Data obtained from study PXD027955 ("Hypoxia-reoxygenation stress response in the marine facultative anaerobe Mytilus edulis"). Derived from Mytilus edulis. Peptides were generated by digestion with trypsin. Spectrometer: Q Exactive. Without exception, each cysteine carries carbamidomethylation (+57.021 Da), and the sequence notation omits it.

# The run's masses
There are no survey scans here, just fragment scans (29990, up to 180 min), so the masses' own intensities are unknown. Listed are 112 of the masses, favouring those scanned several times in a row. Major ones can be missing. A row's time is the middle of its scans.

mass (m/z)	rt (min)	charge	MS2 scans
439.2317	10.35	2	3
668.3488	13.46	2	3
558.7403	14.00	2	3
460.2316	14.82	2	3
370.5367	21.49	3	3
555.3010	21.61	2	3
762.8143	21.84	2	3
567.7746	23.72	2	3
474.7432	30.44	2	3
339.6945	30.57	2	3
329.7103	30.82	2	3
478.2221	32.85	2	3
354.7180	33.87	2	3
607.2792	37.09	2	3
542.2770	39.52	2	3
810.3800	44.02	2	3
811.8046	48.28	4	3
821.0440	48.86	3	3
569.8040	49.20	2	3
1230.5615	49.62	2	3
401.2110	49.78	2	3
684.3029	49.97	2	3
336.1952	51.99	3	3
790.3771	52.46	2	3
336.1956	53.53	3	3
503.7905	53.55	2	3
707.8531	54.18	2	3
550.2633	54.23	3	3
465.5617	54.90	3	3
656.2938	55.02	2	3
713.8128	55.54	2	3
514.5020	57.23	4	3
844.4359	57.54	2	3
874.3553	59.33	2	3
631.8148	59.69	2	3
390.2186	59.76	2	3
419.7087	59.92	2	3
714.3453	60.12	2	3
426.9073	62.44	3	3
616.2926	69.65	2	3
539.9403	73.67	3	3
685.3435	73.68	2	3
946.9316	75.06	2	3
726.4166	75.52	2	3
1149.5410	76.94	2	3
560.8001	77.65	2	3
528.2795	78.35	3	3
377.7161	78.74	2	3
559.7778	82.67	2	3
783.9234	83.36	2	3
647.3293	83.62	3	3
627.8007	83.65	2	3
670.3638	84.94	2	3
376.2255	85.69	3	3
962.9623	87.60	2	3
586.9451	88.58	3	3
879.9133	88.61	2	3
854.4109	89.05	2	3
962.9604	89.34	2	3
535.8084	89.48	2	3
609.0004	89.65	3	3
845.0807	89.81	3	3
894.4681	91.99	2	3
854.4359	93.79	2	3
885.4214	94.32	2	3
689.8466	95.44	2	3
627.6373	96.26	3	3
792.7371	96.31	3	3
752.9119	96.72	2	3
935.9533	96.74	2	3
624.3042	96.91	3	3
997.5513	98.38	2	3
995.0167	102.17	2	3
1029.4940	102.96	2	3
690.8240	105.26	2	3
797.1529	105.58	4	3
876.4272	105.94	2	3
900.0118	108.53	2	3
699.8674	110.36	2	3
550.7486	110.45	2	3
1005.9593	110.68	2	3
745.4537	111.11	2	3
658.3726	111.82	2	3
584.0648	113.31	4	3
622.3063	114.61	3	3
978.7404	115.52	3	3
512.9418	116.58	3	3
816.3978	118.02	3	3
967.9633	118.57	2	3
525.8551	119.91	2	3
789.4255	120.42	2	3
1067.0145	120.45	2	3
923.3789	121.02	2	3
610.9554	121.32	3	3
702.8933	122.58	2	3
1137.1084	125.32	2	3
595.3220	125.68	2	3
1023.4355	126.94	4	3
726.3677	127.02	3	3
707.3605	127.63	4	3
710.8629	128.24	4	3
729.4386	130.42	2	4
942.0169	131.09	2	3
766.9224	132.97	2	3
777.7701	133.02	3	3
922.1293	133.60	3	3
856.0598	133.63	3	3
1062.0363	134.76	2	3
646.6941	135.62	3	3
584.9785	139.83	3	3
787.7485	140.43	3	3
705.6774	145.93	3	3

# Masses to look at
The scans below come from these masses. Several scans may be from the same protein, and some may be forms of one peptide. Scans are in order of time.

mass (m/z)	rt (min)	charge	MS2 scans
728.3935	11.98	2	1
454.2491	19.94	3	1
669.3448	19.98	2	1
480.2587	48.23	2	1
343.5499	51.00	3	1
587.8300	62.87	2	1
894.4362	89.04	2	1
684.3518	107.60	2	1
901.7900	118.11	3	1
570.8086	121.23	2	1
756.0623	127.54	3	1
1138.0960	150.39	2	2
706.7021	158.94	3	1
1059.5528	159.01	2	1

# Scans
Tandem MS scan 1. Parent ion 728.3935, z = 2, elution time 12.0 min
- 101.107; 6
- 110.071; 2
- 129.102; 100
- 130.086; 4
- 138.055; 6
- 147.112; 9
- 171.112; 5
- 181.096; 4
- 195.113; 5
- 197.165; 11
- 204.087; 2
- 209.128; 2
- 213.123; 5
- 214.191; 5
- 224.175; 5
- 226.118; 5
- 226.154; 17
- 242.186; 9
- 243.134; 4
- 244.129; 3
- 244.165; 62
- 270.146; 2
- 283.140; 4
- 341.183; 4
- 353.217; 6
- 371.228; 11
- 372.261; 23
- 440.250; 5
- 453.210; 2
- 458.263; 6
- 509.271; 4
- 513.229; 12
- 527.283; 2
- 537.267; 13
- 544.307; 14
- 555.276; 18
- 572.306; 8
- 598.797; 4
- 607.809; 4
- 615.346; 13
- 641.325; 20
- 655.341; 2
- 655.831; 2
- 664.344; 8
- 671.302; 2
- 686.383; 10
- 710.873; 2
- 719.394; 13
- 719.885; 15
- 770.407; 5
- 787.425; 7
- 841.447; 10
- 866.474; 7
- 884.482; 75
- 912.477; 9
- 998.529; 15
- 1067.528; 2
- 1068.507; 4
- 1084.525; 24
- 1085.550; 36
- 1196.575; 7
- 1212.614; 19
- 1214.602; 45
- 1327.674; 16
Candidate: KIESNPTAAGDKPK
Posterior probability: 0.99
From: Peptidyl-prolyl cis-trans isomerase (MEDL_31887, A0A8S3SEX5)
Peak labels: 101.107 a(1); 129.102 y(1)-H2O; 130.086 y(1)-NH3; 147.112 y(1); 214.191 a(2); 224.175 b(2)-H2O; 226.154 y(2)-H2O; 242.186 b(2); 243.134 int IE; 244.129 int DK; 244.165 y(2); 270.146 int PTA; 341.183 int DKP; 353.217 b(3)-H2O; 371.228 b(3); 372.261 y(3); 440.250 b(4)-H2O; 458.263 b(4); 513.229 int PTAAGD; 527.283 y(5)-NH3; 544.307 y(5); 555.276 b(5)-NH3; 572.306 b(5); 598.797 y(12)-H2O^2; 607.809 y(12)^2; 615.346 y(6); 655.341 b(13)^2; 655.831 y(13)-NH3^2; 664.344 y(13)^2; 686.383 y(7); 719.394 p-H2O^2; 719.885 p-NH3^2; 770.407 b(7); 787.425 y(8); 841.447 b(8); 866.474 y(9)-H2O; 884.482 y(9); 912.477 b(9); 998.529 y(10); 1084.525 b(11); 1085.550 y(11); 1196.575 y(12)-H2O; 1212.614 b(12); 1214.602 y(12); 1327.674 y(13)

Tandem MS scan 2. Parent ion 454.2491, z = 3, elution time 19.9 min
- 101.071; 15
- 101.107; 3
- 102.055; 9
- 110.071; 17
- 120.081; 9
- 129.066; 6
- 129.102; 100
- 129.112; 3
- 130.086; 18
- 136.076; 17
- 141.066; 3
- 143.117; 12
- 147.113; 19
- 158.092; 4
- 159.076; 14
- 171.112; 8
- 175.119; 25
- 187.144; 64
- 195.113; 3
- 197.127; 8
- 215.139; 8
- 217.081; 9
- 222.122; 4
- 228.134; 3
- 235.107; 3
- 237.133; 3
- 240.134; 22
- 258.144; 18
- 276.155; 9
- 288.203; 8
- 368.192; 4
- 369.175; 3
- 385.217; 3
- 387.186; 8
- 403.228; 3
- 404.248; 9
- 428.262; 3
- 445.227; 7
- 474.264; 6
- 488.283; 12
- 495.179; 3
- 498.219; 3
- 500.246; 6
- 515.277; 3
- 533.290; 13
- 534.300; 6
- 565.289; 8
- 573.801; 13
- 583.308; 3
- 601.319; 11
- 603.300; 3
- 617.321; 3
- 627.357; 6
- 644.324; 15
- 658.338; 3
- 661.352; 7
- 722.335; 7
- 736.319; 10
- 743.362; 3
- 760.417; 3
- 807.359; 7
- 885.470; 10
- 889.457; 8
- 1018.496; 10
Candidate: TLKEEVQEKEK
Posterior probability: 0.99
From: Phospholipid-transporting ATPase (MEDL_46507, A0A8S3TTR2)
Peak labels: 101.071 imm Q; 101.107 imm K; 102.055 imm E; 129.102 y(1)-H2O; 130.086 y(1)-NH3; 147.113 y(1); 187.144 a(2); 197.127 b(2)-H2O; 215.139 b(2); 258.144 y(2)-H2O; 276.155 y(2); 369.175 int KEE-H2O; 387.186 int KEE; 404.248 y(3); 445.227 y(7)^2; 515.277 y(4)-H2O; 533.290 y(4); 565.289 y(9)-NH3^2; 573.801 y(9)^2; 583.308 b(5)-H2O; 601.319 b(5); 644.324 y(5)-NH3; 661.352 y(5); 760.417 y(6); 889.457 y(7); 1018.496 y(8)

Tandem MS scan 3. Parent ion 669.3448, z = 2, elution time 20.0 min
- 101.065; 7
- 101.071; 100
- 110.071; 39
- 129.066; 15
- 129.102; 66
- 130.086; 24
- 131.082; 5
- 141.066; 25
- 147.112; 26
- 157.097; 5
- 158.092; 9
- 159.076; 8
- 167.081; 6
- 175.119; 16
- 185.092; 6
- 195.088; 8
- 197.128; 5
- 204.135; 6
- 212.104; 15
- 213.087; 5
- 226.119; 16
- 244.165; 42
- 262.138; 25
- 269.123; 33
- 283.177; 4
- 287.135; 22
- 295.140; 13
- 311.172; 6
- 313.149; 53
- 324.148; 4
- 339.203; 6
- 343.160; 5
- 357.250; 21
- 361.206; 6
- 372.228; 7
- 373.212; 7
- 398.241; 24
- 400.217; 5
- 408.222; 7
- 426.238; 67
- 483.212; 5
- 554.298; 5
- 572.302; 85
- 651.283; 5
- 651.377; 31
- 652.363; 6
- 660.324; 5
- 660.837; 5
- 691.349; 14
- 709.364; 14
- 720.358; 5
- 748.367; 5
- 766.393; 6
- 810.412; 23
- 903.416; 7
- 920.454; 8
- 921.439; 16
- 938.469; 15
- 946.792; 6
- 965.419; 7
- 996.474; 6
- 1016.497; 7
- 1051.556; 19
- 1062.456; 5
Candidate: GTQLQTHPNVDK
Posterior probability: 0.99
From: Coatomer subunit delta (MEDL_67502, A0A8S3VPZ7)
Peak labels: 101.071 imm Q; 110.071 imm H; 129.102 y(1)-H2O; 130.086 y(1)-NH3; 131.082 a(2); 141.066 b(2)-H2O; 147.112 y(1); 159.076 b(2); 212.104 int PN; 262.138 y(2); 269.123 b(3)-H2O; 287.135 b(3); 311.172 int PNV; 361.206 y(3); 400.217 b(4); 554.298 y(5)-H2O; 572.302 y(5); 660.837 p-NH3^2; 691.349 y(6)-H2O; 709.364 y(6); 748.367 b(7)-H2O; 766.393 b(7); 810.412 y(7); 920.454 y(8)-H2O; 921.439 y(8)-NH3; 938.469 y(8); 1051.556 y(9)

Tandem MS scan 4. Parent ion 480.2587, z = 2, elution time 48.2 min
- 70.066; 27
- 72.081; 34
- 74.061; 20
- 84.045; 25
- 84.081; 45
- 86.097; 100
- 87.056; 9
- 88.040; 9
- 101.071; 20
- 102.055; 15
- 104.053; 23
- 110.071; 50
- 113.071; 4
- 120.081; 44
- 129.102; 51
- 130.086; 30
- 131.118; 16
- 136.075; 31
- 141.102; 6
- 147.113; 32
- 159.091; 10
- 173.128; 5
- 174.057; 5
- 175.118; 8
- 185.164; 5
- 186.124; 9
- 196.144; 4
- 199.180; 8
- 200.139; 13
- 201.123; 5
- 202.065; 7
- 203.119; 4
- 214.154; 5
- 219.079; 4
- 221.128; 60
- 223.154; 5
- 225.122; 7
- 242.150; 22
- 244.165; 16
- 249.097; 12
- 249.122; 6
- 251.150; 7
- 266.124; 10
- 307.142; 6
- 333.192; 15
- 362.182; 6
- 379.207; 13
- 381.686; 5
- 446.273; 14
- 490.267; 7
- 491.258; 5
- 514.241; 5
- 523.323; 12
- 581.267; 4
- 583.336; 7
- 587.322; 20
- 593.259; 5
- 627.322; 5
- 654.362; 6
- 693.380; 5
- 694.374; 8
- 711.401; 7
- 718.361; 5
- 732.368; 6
Candidate: TFQHLWK
Posterior probability: 0.99
From: Multifunctional fusion protein (MEDL_18359, A0A8S3R7Q7)
Peak labels: 74.061 a(1); 84.045 imm Q-NH3; 84.081 imm K-NH3; 86.097 imm L/I; 101.071 imm Q; 110.071 imm H; 120.081 imm F; 129.102 y(1)-H2O; 130.086 y(1)-NH3; 147.113 y(1); 159.091 imm W; 221.128 a(2); 223.154 int HL-CO; 249.122 b(2); 251.150 int HL; 266.124 int QH; 333.192 y(2); 379.207 int QHL; 446.273 y(3); 514.241 b(4); 583.336 y(4); 627.322 b(5); 694.374 y(5)-NH3; 711.401 y(5)

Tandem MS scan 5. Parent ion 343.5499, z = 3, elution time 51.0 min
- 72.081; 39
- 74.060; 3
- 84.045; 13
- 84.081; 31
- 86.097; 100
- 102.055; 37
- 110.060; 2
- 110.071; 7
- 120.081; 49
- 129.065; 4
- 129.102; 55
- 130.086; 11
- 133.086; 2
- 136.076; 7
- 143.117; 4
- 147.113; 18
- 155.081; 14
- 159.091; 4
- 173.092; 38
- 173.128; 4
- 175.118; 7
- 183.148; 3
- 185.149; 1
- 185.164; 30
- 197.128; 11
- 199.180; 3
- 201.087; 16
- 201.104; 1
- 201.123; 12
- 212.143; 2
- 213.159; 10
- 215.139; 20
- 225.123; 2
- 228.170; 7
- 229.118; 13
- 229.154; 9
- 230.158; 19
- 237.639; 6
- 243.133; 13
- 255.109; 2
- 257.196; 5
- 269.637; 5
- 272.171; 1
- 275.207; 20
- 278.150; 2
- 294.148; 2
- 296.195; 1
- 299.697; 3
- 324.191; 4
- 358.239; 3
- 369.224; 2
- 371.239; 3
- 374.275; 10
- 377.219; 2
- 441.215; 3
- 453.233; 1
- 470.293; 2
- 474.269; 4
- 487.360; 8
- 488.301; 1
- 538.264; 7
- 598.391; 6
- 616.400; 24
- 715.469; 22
Candidate: AEIVELVKK
Posterior probability: 0.99
From: Phospholipid-transporting ATPase (MEDL_46507, A0A8S3TTR2)
Peak labels: 72.081 imm V; 74.060 y(1)^2; 84.045 imm E-H2O; 84.081 imm K-NH3; 86.097 imm L/I; 102.055 imm E; 129.102 y(1)-H2O; 130.086 y(1)-NH3; 147.113 y(1); 173.092 a(2); 185.164 int IV-CO; 201.087 b(2); 201.123 int VE-CO; 213.159 int IV; 215.139 int EI-CO; 225.123 int EI-H2O; 228.170 int VK; 229.118 int VE; 243.133 int EI; 257.196 y(2)-H2O; 275.207 y(2); 299.697 y(5)-H2O^2; 358.239 y(6)^2; 374.275 y(3); 470.293 y(8)-H2O^2; 487.360 y(4); 598.391 y(5)-H2O; 616.400 y(5); 715.469 y(6)

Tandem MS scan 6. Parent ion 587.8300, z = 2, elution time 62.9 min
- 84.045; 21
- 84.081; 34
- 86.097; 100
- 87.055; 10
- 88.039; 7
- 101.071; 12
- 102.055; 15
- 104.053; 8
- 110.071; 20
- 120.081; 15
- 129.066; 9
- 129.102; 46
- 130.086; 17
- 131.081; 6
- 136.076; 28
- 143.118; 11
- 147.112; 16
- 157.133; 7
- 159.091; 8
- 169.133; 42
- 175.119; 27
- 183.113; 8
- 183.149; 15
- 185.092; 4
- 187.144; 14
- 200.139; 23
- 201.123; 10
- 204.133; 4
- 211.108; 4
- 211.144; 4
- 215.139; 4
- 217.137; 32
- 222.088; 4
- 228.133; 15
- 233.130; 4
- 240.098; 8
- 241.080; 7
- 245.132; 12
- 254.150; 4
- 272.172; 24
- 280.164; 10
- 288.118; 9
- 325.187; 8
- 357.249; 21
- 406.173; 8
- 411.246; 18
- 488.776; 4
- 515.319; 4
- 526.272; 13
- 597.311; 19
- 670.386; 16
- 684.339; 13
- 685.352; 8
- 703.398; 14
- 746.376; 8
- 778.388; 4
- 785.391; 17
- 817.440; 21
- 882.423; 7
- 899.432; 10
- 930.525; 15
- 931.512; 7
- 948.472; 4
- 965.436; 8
Candidate: LMLNSTSAPLK
Posterior probability: 0.99
From: Phospholipid-transporting ATPase (MEDL_46507, A0A8S3TTR2)
Peak labels: 84.081 imm K-NH3; 86.097 imm L/I; 87.055 imm N; 104.053 imm M; 129.102 y(1)-H2O; 130.086 y(1)-NH3; 147.112 y(1); 217.137 a(2); 245.132 b(2); 357.249 y(3); 515.319 y(5); 703.398 y(7); 817.440 y(8); 930.525 y(9)

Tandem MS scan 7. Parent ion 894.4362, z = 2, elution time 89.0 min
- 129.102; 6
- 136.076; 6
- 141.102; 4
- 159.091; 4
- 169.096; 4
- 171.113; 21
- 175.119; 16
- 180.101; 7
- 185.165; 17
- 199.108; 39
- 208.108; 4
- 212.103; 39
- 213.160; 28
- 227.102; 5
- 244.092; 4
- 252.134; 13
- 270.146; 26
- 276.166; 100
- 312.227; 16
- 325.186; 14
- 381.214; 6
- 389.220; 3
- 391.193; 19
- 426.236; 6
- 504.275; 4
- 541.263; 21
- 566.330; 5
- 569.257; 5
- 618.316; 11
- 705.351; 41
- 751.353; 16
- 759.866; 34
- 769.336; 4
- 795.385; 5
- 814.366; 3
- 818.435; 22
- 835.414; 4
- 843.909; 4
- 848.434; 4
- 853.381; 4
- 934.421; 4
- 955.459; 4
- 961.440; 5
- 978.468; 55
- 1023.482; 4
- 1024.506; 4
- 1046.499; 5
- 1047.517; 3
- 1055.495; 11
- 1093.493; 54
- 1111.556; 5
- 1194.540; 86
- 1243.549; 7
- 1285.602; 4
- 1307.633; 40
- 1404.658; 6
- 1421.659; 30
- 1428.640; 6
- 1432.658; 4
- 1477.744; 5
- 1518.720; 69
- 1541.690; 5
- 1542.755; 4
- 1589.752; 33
Candidate: TPAPNLTDCISNIDTR
Posterior probability: 0.99
From: Charged multivesicular body protein 5 (MEDL_24989, A0A8S3S1Y0)
Peak labels: 141.102 int PA-CO; 169.096 int PA; 171.113 a(2); 175.119 y(1); 199.108 b(2); 212.103 int PN; 252.134 b(3)-H2O; 270.146 b(3); 276.166 y(2); 325.186 int PNL; 391.193 y(3); 426.236 int PNLT; 504.275 y(4); 541.263 int PNLTD; 618.316 y(5); 705.351 y(6); 751.353 y(13)-NH3^2; 759.866 y(13)^2; 795.385 y(14)^2; 818.435 y(7); 843.909 y(15)^2; 961.440 y(8)-NH3; 978.468 y(8); 1093.493 y(9); 1194.540 y(10); 1307.633 y(11); 1421.659 y(12); 1518.720 y(13); 1589.752 y(14)

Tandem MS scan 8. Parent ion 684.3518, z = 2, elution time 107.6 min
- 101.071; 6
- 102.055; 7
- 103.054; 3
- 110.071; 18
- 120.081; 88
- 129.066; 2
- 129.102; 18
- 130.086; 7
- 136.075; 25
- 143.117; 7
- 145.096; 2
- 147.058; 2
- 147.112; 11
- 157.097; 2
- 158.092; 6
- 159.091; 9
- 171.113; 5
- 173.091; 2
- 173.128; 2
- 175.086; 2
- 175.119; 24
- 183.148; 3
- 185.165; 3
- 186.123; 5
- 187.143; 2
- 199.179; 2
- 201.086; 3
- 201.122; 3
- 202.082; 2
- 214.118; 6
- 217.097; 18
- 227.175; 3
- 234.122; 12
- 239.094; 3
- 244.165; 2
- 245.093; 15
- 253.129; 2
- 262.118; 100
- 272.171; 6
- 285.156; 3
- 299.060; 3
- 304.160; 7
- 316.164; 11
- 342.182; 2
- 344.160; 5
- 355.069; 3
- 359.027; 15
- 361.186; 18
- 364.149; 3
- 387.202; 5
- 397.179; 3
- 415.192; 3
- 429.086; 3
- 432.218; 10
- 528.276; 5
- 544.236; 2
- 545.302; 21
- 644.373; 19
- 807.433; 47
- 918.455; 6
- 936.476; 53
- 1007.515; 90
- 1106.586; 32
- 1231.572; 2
Candidate: FNVAEYVLQER
Posterior probability: 0.99
From: RAB26 (MEDL_39545, A0A8S3SYB7)
Peak labels: 101.071 imm Q; 102.055 imm E; 120.081 imm F; 136.075 imm Y; 143.117 int VA-CO; 158.092 y(1)-NH3; 171.113 int VA; 173.091 int AE-CO; 175.119 y(1); 186.123 int NV-CO; 201.086 int AE; 214.118 int NV; 234.122 a(2); 245.093 b(2)-NH3; 262.118 b(2); 285.156 int NVA; 304.160 y(2); 344.160 b(3)-NH3; 361.186 b(3); 364.149 int AEY; 415.192 b(4)-NH3; 432.218 b(4); 528.276 y(4)-NH3; 544.236 b(5)-NH3; 545.302 y(4); 644.373 y(5); 807.433 y(6); 936.476 b(8); 1007.515 y(8); 1106.586 y(9)

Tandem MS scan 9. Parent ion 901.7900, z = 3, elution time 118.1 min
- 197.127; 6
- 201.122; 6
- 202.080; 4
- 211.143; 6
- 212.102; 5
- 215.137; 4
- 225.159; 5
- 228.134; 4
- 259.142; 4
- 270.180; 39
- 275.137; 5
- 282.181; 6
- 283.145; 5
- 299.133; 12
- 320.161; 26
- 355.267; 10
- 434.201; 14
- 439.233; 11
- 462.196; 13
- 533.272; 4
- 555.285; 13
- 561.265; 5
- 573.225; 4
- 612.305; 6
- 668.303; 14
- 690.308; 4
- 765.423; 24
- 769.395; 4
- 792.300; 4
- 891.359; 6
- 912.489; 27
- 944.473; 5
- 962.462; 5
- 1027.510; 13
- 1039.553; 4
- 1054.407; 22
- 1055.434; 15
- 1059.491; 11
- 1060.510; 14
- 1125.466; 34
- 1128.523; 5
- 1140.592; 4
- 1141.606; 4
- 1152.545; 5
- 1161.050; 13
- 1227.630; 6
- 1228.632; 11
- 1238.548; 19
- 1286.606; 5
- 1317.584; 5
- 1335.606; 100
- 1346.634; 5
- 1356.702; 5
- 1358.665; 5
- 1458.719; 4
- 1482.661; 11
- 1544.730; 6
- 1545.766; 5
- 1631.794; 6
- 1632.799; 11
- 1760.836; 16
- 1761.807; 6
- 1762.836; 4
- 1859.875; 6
Candidate: VGLIPSNYVESSTESIDFPLHEAAK
Posterior probability: 0.99
From: Osteoclast-stimulating factor 1 (MEDL_43218, A0A8S3TJ56)
Peak labels: 201.122 y(2)-NH3; 270.180 b(3); 299.133 int PSN; 462.196 int PSNY; 555.285 y(5); 561.265 int PSNYV; 690.308 int PSNYVE; 765.423 y(7); 912.489 y(8); 1027.510 y(9); 1060.510 y(19)-NH3^2; 1140.592 y(10); 1141.606 b(11)-H2O; 1152.545 y(21)-NH3^2; 1161.050 y(21)^2; 1227.630 y(11); 1228.632 b(12)-H2O; 1356.702 y(12); 1458.719 b(14)-H2O; 1544.730 y(14); 1545.766 b(15)-H2O; 1631.794 y(15); 1632.799 y(15) iso1; 1760.836 y(16); 1859.875 y(17)

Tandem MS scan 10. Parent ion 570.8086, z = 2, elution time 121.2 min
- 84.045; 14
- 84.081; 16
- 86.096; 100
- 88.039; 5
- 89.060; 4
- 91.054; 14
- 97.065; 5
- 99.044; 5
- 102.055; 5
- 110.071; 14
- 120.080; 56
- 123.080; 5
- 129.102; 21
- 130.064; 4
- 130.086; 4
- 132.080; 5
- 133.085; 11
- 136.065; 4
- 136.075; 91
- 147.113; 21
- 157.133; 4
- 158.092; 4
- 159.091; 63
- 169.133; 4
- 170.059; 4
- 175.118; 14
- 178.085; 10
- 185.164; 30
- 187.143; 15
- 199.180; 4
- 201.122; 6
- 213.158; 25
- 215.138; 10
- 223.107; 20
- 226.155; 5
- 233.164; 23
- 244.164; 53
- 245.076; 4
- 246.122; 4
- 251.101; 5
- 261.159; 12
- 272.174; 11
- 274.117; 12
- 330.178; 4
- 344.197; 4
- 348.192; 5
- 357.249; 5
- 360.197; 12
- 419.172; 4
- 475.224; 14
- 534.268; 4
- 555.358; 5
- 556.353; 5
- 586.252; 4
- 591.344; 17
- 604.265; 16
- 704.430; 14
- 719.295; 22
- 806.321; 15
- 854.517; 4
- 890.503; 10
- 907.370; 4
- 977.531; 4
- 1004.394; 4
Candidate: YSWISFLPK
Posterior probability: 0.99
From: Phospholipid-transporting ATPase (MEDL_46507, A0A8S3TTR2)
Peak labels: 84.081 imm K-NH3; 86.096 imm L/I; 120.080 imm F; 129.102 y(1)-H2O; 130.086 y(1)-NH3; 136.075 imm Y; 147.113 y(1); 159.091 imm W; 201.122 int IS; 223.107 a(2); 226.155 y(2)-H2O; 233.164 int FL-CO; 244.164 y(2); 246.122 int SW-CO; 251.101 b(2); 261.159 int FL; 274.117 int SW; 330.178 int ISF-H2O; 348.192 int ISF; 357.249 y(3); 419.172 b(3)-H2O; 534.268 int WISF; 591.344 y(5); 704.430 y(6); 890.503 y(7); 977.531 y(8)

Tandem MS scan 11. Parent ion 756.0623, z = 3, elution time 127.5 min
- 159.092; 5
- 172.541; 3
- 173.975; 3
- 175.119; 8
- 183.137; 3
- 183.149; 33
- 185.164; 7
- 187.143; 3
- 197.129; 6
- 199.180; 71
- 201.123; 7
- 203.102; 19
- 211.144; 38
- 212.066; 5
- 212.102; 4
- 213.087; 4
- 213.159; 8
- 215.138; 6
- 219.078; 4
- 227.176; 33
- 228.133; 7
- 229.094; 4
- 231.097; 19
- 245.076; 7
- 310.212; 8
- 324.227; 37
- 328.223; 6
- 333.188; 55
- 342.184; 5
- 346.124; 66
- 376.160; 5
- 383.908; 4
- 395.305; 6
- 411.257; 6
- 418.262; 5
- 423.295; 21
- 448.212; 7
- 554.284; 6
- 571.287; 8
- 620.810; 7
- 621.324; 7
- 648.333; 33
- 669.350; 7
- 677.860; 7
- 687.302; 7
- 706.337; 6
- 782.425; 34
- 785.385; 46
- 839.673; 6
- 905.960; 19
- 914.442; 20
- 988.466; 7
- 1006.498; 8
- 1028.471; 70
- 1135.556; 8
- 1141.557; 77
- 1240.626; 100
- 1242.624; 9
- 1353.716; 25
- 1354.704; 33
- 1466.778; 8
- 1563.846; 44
Candidate: LLTEDMPLIVINEHSLDGTR
Posterior probability: 0.99
From: Phospholipid-transporting ATPase (MEDL_46507, A0A8S3TTR2)
Peak labels: 175.119 y(1); 183.149 int PL-CO; 185.164 int IV-CO; 187.143 int LT-CO; 197.129 int LT-H2O; 199.180 a(2); 201.123 int SL; 203.102 int TE-CO; 211.144 int PL; 213.087 int TE-H2O; 213.159 int IV; 215.138 int LT; 227.176 b(2); 228.133 int IN; 231.097 int TE; 245.076 int ED; 310.212 b(3)-H2O; 324.227 int PLI; 328.223 b(3); 333.188 y(3); 342.184 int MPL; 346.124 int TED; 423.295 int PLIV; 448.212 y(4); 554.284 b(5)-H2O; 571.287 y(10)^2; 620.810 y(11)^2; 648.333 y(6); 782.425 y(14)^2; 785.385 y(7); 914.442 y(8); 1028.471 y(9); 1141.557 y(10); 1240.626 y(11); 1353.716 y(12); 1466.778 y(13); 1563.846 y(14)

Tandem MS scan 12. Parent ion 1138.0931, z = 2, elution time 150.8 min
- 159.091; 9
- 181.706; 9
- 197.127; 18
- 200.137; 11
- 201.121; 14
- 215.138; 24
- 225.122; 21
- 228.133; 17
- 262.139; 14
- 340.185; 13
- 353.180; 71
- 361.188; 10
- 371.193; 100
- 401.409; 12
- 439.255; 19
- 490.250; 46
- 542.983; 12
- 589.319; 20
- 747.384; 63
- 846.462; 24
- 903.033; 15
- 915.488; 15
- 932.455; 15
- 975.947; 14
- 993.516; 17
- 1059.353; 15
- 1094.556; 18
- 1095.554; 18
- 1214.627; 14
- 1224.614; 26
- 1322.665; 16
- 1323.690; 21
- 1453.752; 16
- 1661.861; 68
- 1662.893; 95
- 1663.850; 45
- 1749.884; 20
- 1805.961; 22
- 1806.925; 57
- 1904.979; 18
Candidate: EIQVGSPLEVETFVSAVIDDK
Posterior probability: 0.99
From: Multifunctional fusion protein (MEDL_18359, A0A8S3R7Q7)
Peak labels: 200.137 int QV-CO; 215.138 a(2); 225.122 b(2)-H2O; 228.133 int QV; 262.139 y(2); 340.185 int PLE; 353.180 b(3)-H2O; 371.193 b(3); 439.255 int PLEV; 490.250 y(4); 589.319 y(5); 747.384 y(7); 846.462 y(8); 993.516 y(9); 1661.861 y(15); 1904.979 y(18)

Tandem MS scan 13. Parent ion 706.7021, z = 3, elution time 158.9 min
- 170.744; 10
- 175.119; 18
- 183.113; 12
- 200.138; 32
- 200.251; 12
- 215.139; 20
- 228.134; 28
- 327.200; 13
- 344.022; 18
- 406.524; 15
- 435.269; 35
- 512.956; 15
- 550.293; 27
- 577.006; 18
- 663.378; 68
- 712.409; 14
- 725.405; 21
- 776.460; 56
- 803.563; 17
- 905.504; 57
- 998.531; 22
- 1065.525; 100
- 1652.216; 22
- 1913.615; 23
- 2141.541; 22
Candidate: NIVQAEIDAVCELIDFLR
Posterior probability: 0.99
From: Multifunctional fusion protein (MEDL_18359, A0A8S3R7Q7)
Peak labels: 175.119 y(1); 200.138 a(2); 228.134 b(2); 327.200 b(3); 435.269 y(3); 550.293 y(4); 663.378 y(5); 776.460 y(6); 905.504 y(7); 1065.525 y(8)

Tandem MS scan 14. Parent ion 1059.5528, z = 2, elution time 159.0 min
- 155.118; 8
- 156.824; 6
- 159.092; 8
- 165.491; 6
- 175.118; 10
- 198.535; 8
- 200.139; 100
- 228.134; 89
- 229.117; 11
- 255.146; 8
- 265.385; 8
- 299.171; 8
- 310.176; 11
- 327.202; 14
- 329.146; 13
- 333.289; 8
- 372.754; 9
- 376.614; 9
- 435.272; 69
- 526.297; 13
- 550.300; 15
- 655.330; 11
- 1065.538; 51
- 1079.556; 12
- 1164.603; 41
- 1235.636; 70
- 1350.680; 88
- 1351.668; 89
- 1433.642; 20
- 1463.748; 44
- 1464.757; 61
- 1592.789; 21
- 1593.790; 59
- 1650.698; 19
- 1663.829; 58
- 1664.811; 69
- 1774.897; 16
Same neutral mass as scan 13, in a different charge state and at about the same time. Shared peaks include that scan's b(2), b(3), y(1), y(3), y(4) and y(8).
Candidate: NIVQAEIDAVCELIDFLR
Posterior probability: 0.99
From: Multifunctional fusion protein (MEDL_18359, A0A8S3R7Q7)
Peak labels: 175.118 y(1); 200.139 a(2); 228.134 b(2); 229.117 int ID; 299.171 int VQA; 310.176 b(3)-NH3; 327.202 b(3); 329.146 int QAE; 435.272 y(3); 526.297 b(5); 550.300 y(4); 655.330 b(6); 1065.538 y(8); 1164.603 y(9); 1235.636 y(10); 1350.680 y(11); 1463.748 y(12); 1464.757 y(12) iso1; 1592.789 y(13); 1663.829 y(14)

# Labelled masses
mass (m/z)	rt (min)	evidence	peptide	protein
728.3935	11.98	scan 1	KIESNPTAAGDKPK	Peptidyl-prolyl cis-trans isomerase (A0A8S3SEX5)
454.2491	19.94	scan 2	TLKEEVQEKEK	Phospholipid-transporting ATPase (A0A8S3TTR2)
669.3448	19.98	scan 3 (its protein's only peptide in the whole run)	GTQLQTHPNVDK	Coatomer subunit delta (A0A8S3VPZ7) (rests on one peptide)
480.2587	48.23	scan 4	TFQHLWK	Multifunctional fusion protein (A0A8S3R7Q7)
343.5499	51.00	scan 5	AEIVELVKK	Phospholipid-transporting ATPase (A0A8S3TTR2)
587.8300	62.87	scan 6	LMLNSTSAPLK	Phospholipid-transporting ATPase (A0A8S3TTR2)
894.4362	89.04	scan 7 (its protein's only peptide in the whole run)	TPAPNLTDCISNIDTR	Charged multivesicular body protein 5 (A0A8S3S1Y0) (rests on one peptide)
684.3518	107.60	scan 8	FNVAEYVLQER	RAB26 (A0A8S3SYB7)
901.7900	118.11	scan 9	VGLIPSNYVESSTESIDFPLHEAAK	Osteoclast-stimulating factor 1 (A0A8S3TJ56)
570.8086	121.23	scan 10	YSWISFLPK	Phospholipid-transporting ATPase (A0A8S3TTR2)
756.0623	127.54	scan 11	LLTEDMPLIVINEHSLDGTR	Phospholipid-transporting ATPase (A0A8S3TTR2)
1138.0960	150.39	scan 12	EIQVGSPLEVETFVSAVIDDK	Multifunctional fusion protein (A0A8S3R7Q7)
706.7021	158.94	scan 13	NIVQAEIDAVCELIDFLR	Multifunctional fusion protein (A0A8S3R7Q7)
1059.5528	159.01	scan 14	NIVQAEIDAVCELIDFLR	Multifunctional fusion protein (A0A8S3R7Q7)

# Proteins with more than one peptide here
- Scans 2, 5, 6, 10 and 11: 5 peptides of Phospholipid-transporting ATPase (MEDL_46507, A0A8S3TTR2). These scans cover residues 62-70, 279-289, 665-684, 746-754 and 1043-1053 of its 1143 residues.
- Scans 4, 12, 13 and 14: 3 peptides of Multifunctional fusion protein (MEDL_18359, A0A8S3R7Q7). These scans cover residues 160-177, 298-304 and 382-402 of its 570 residues.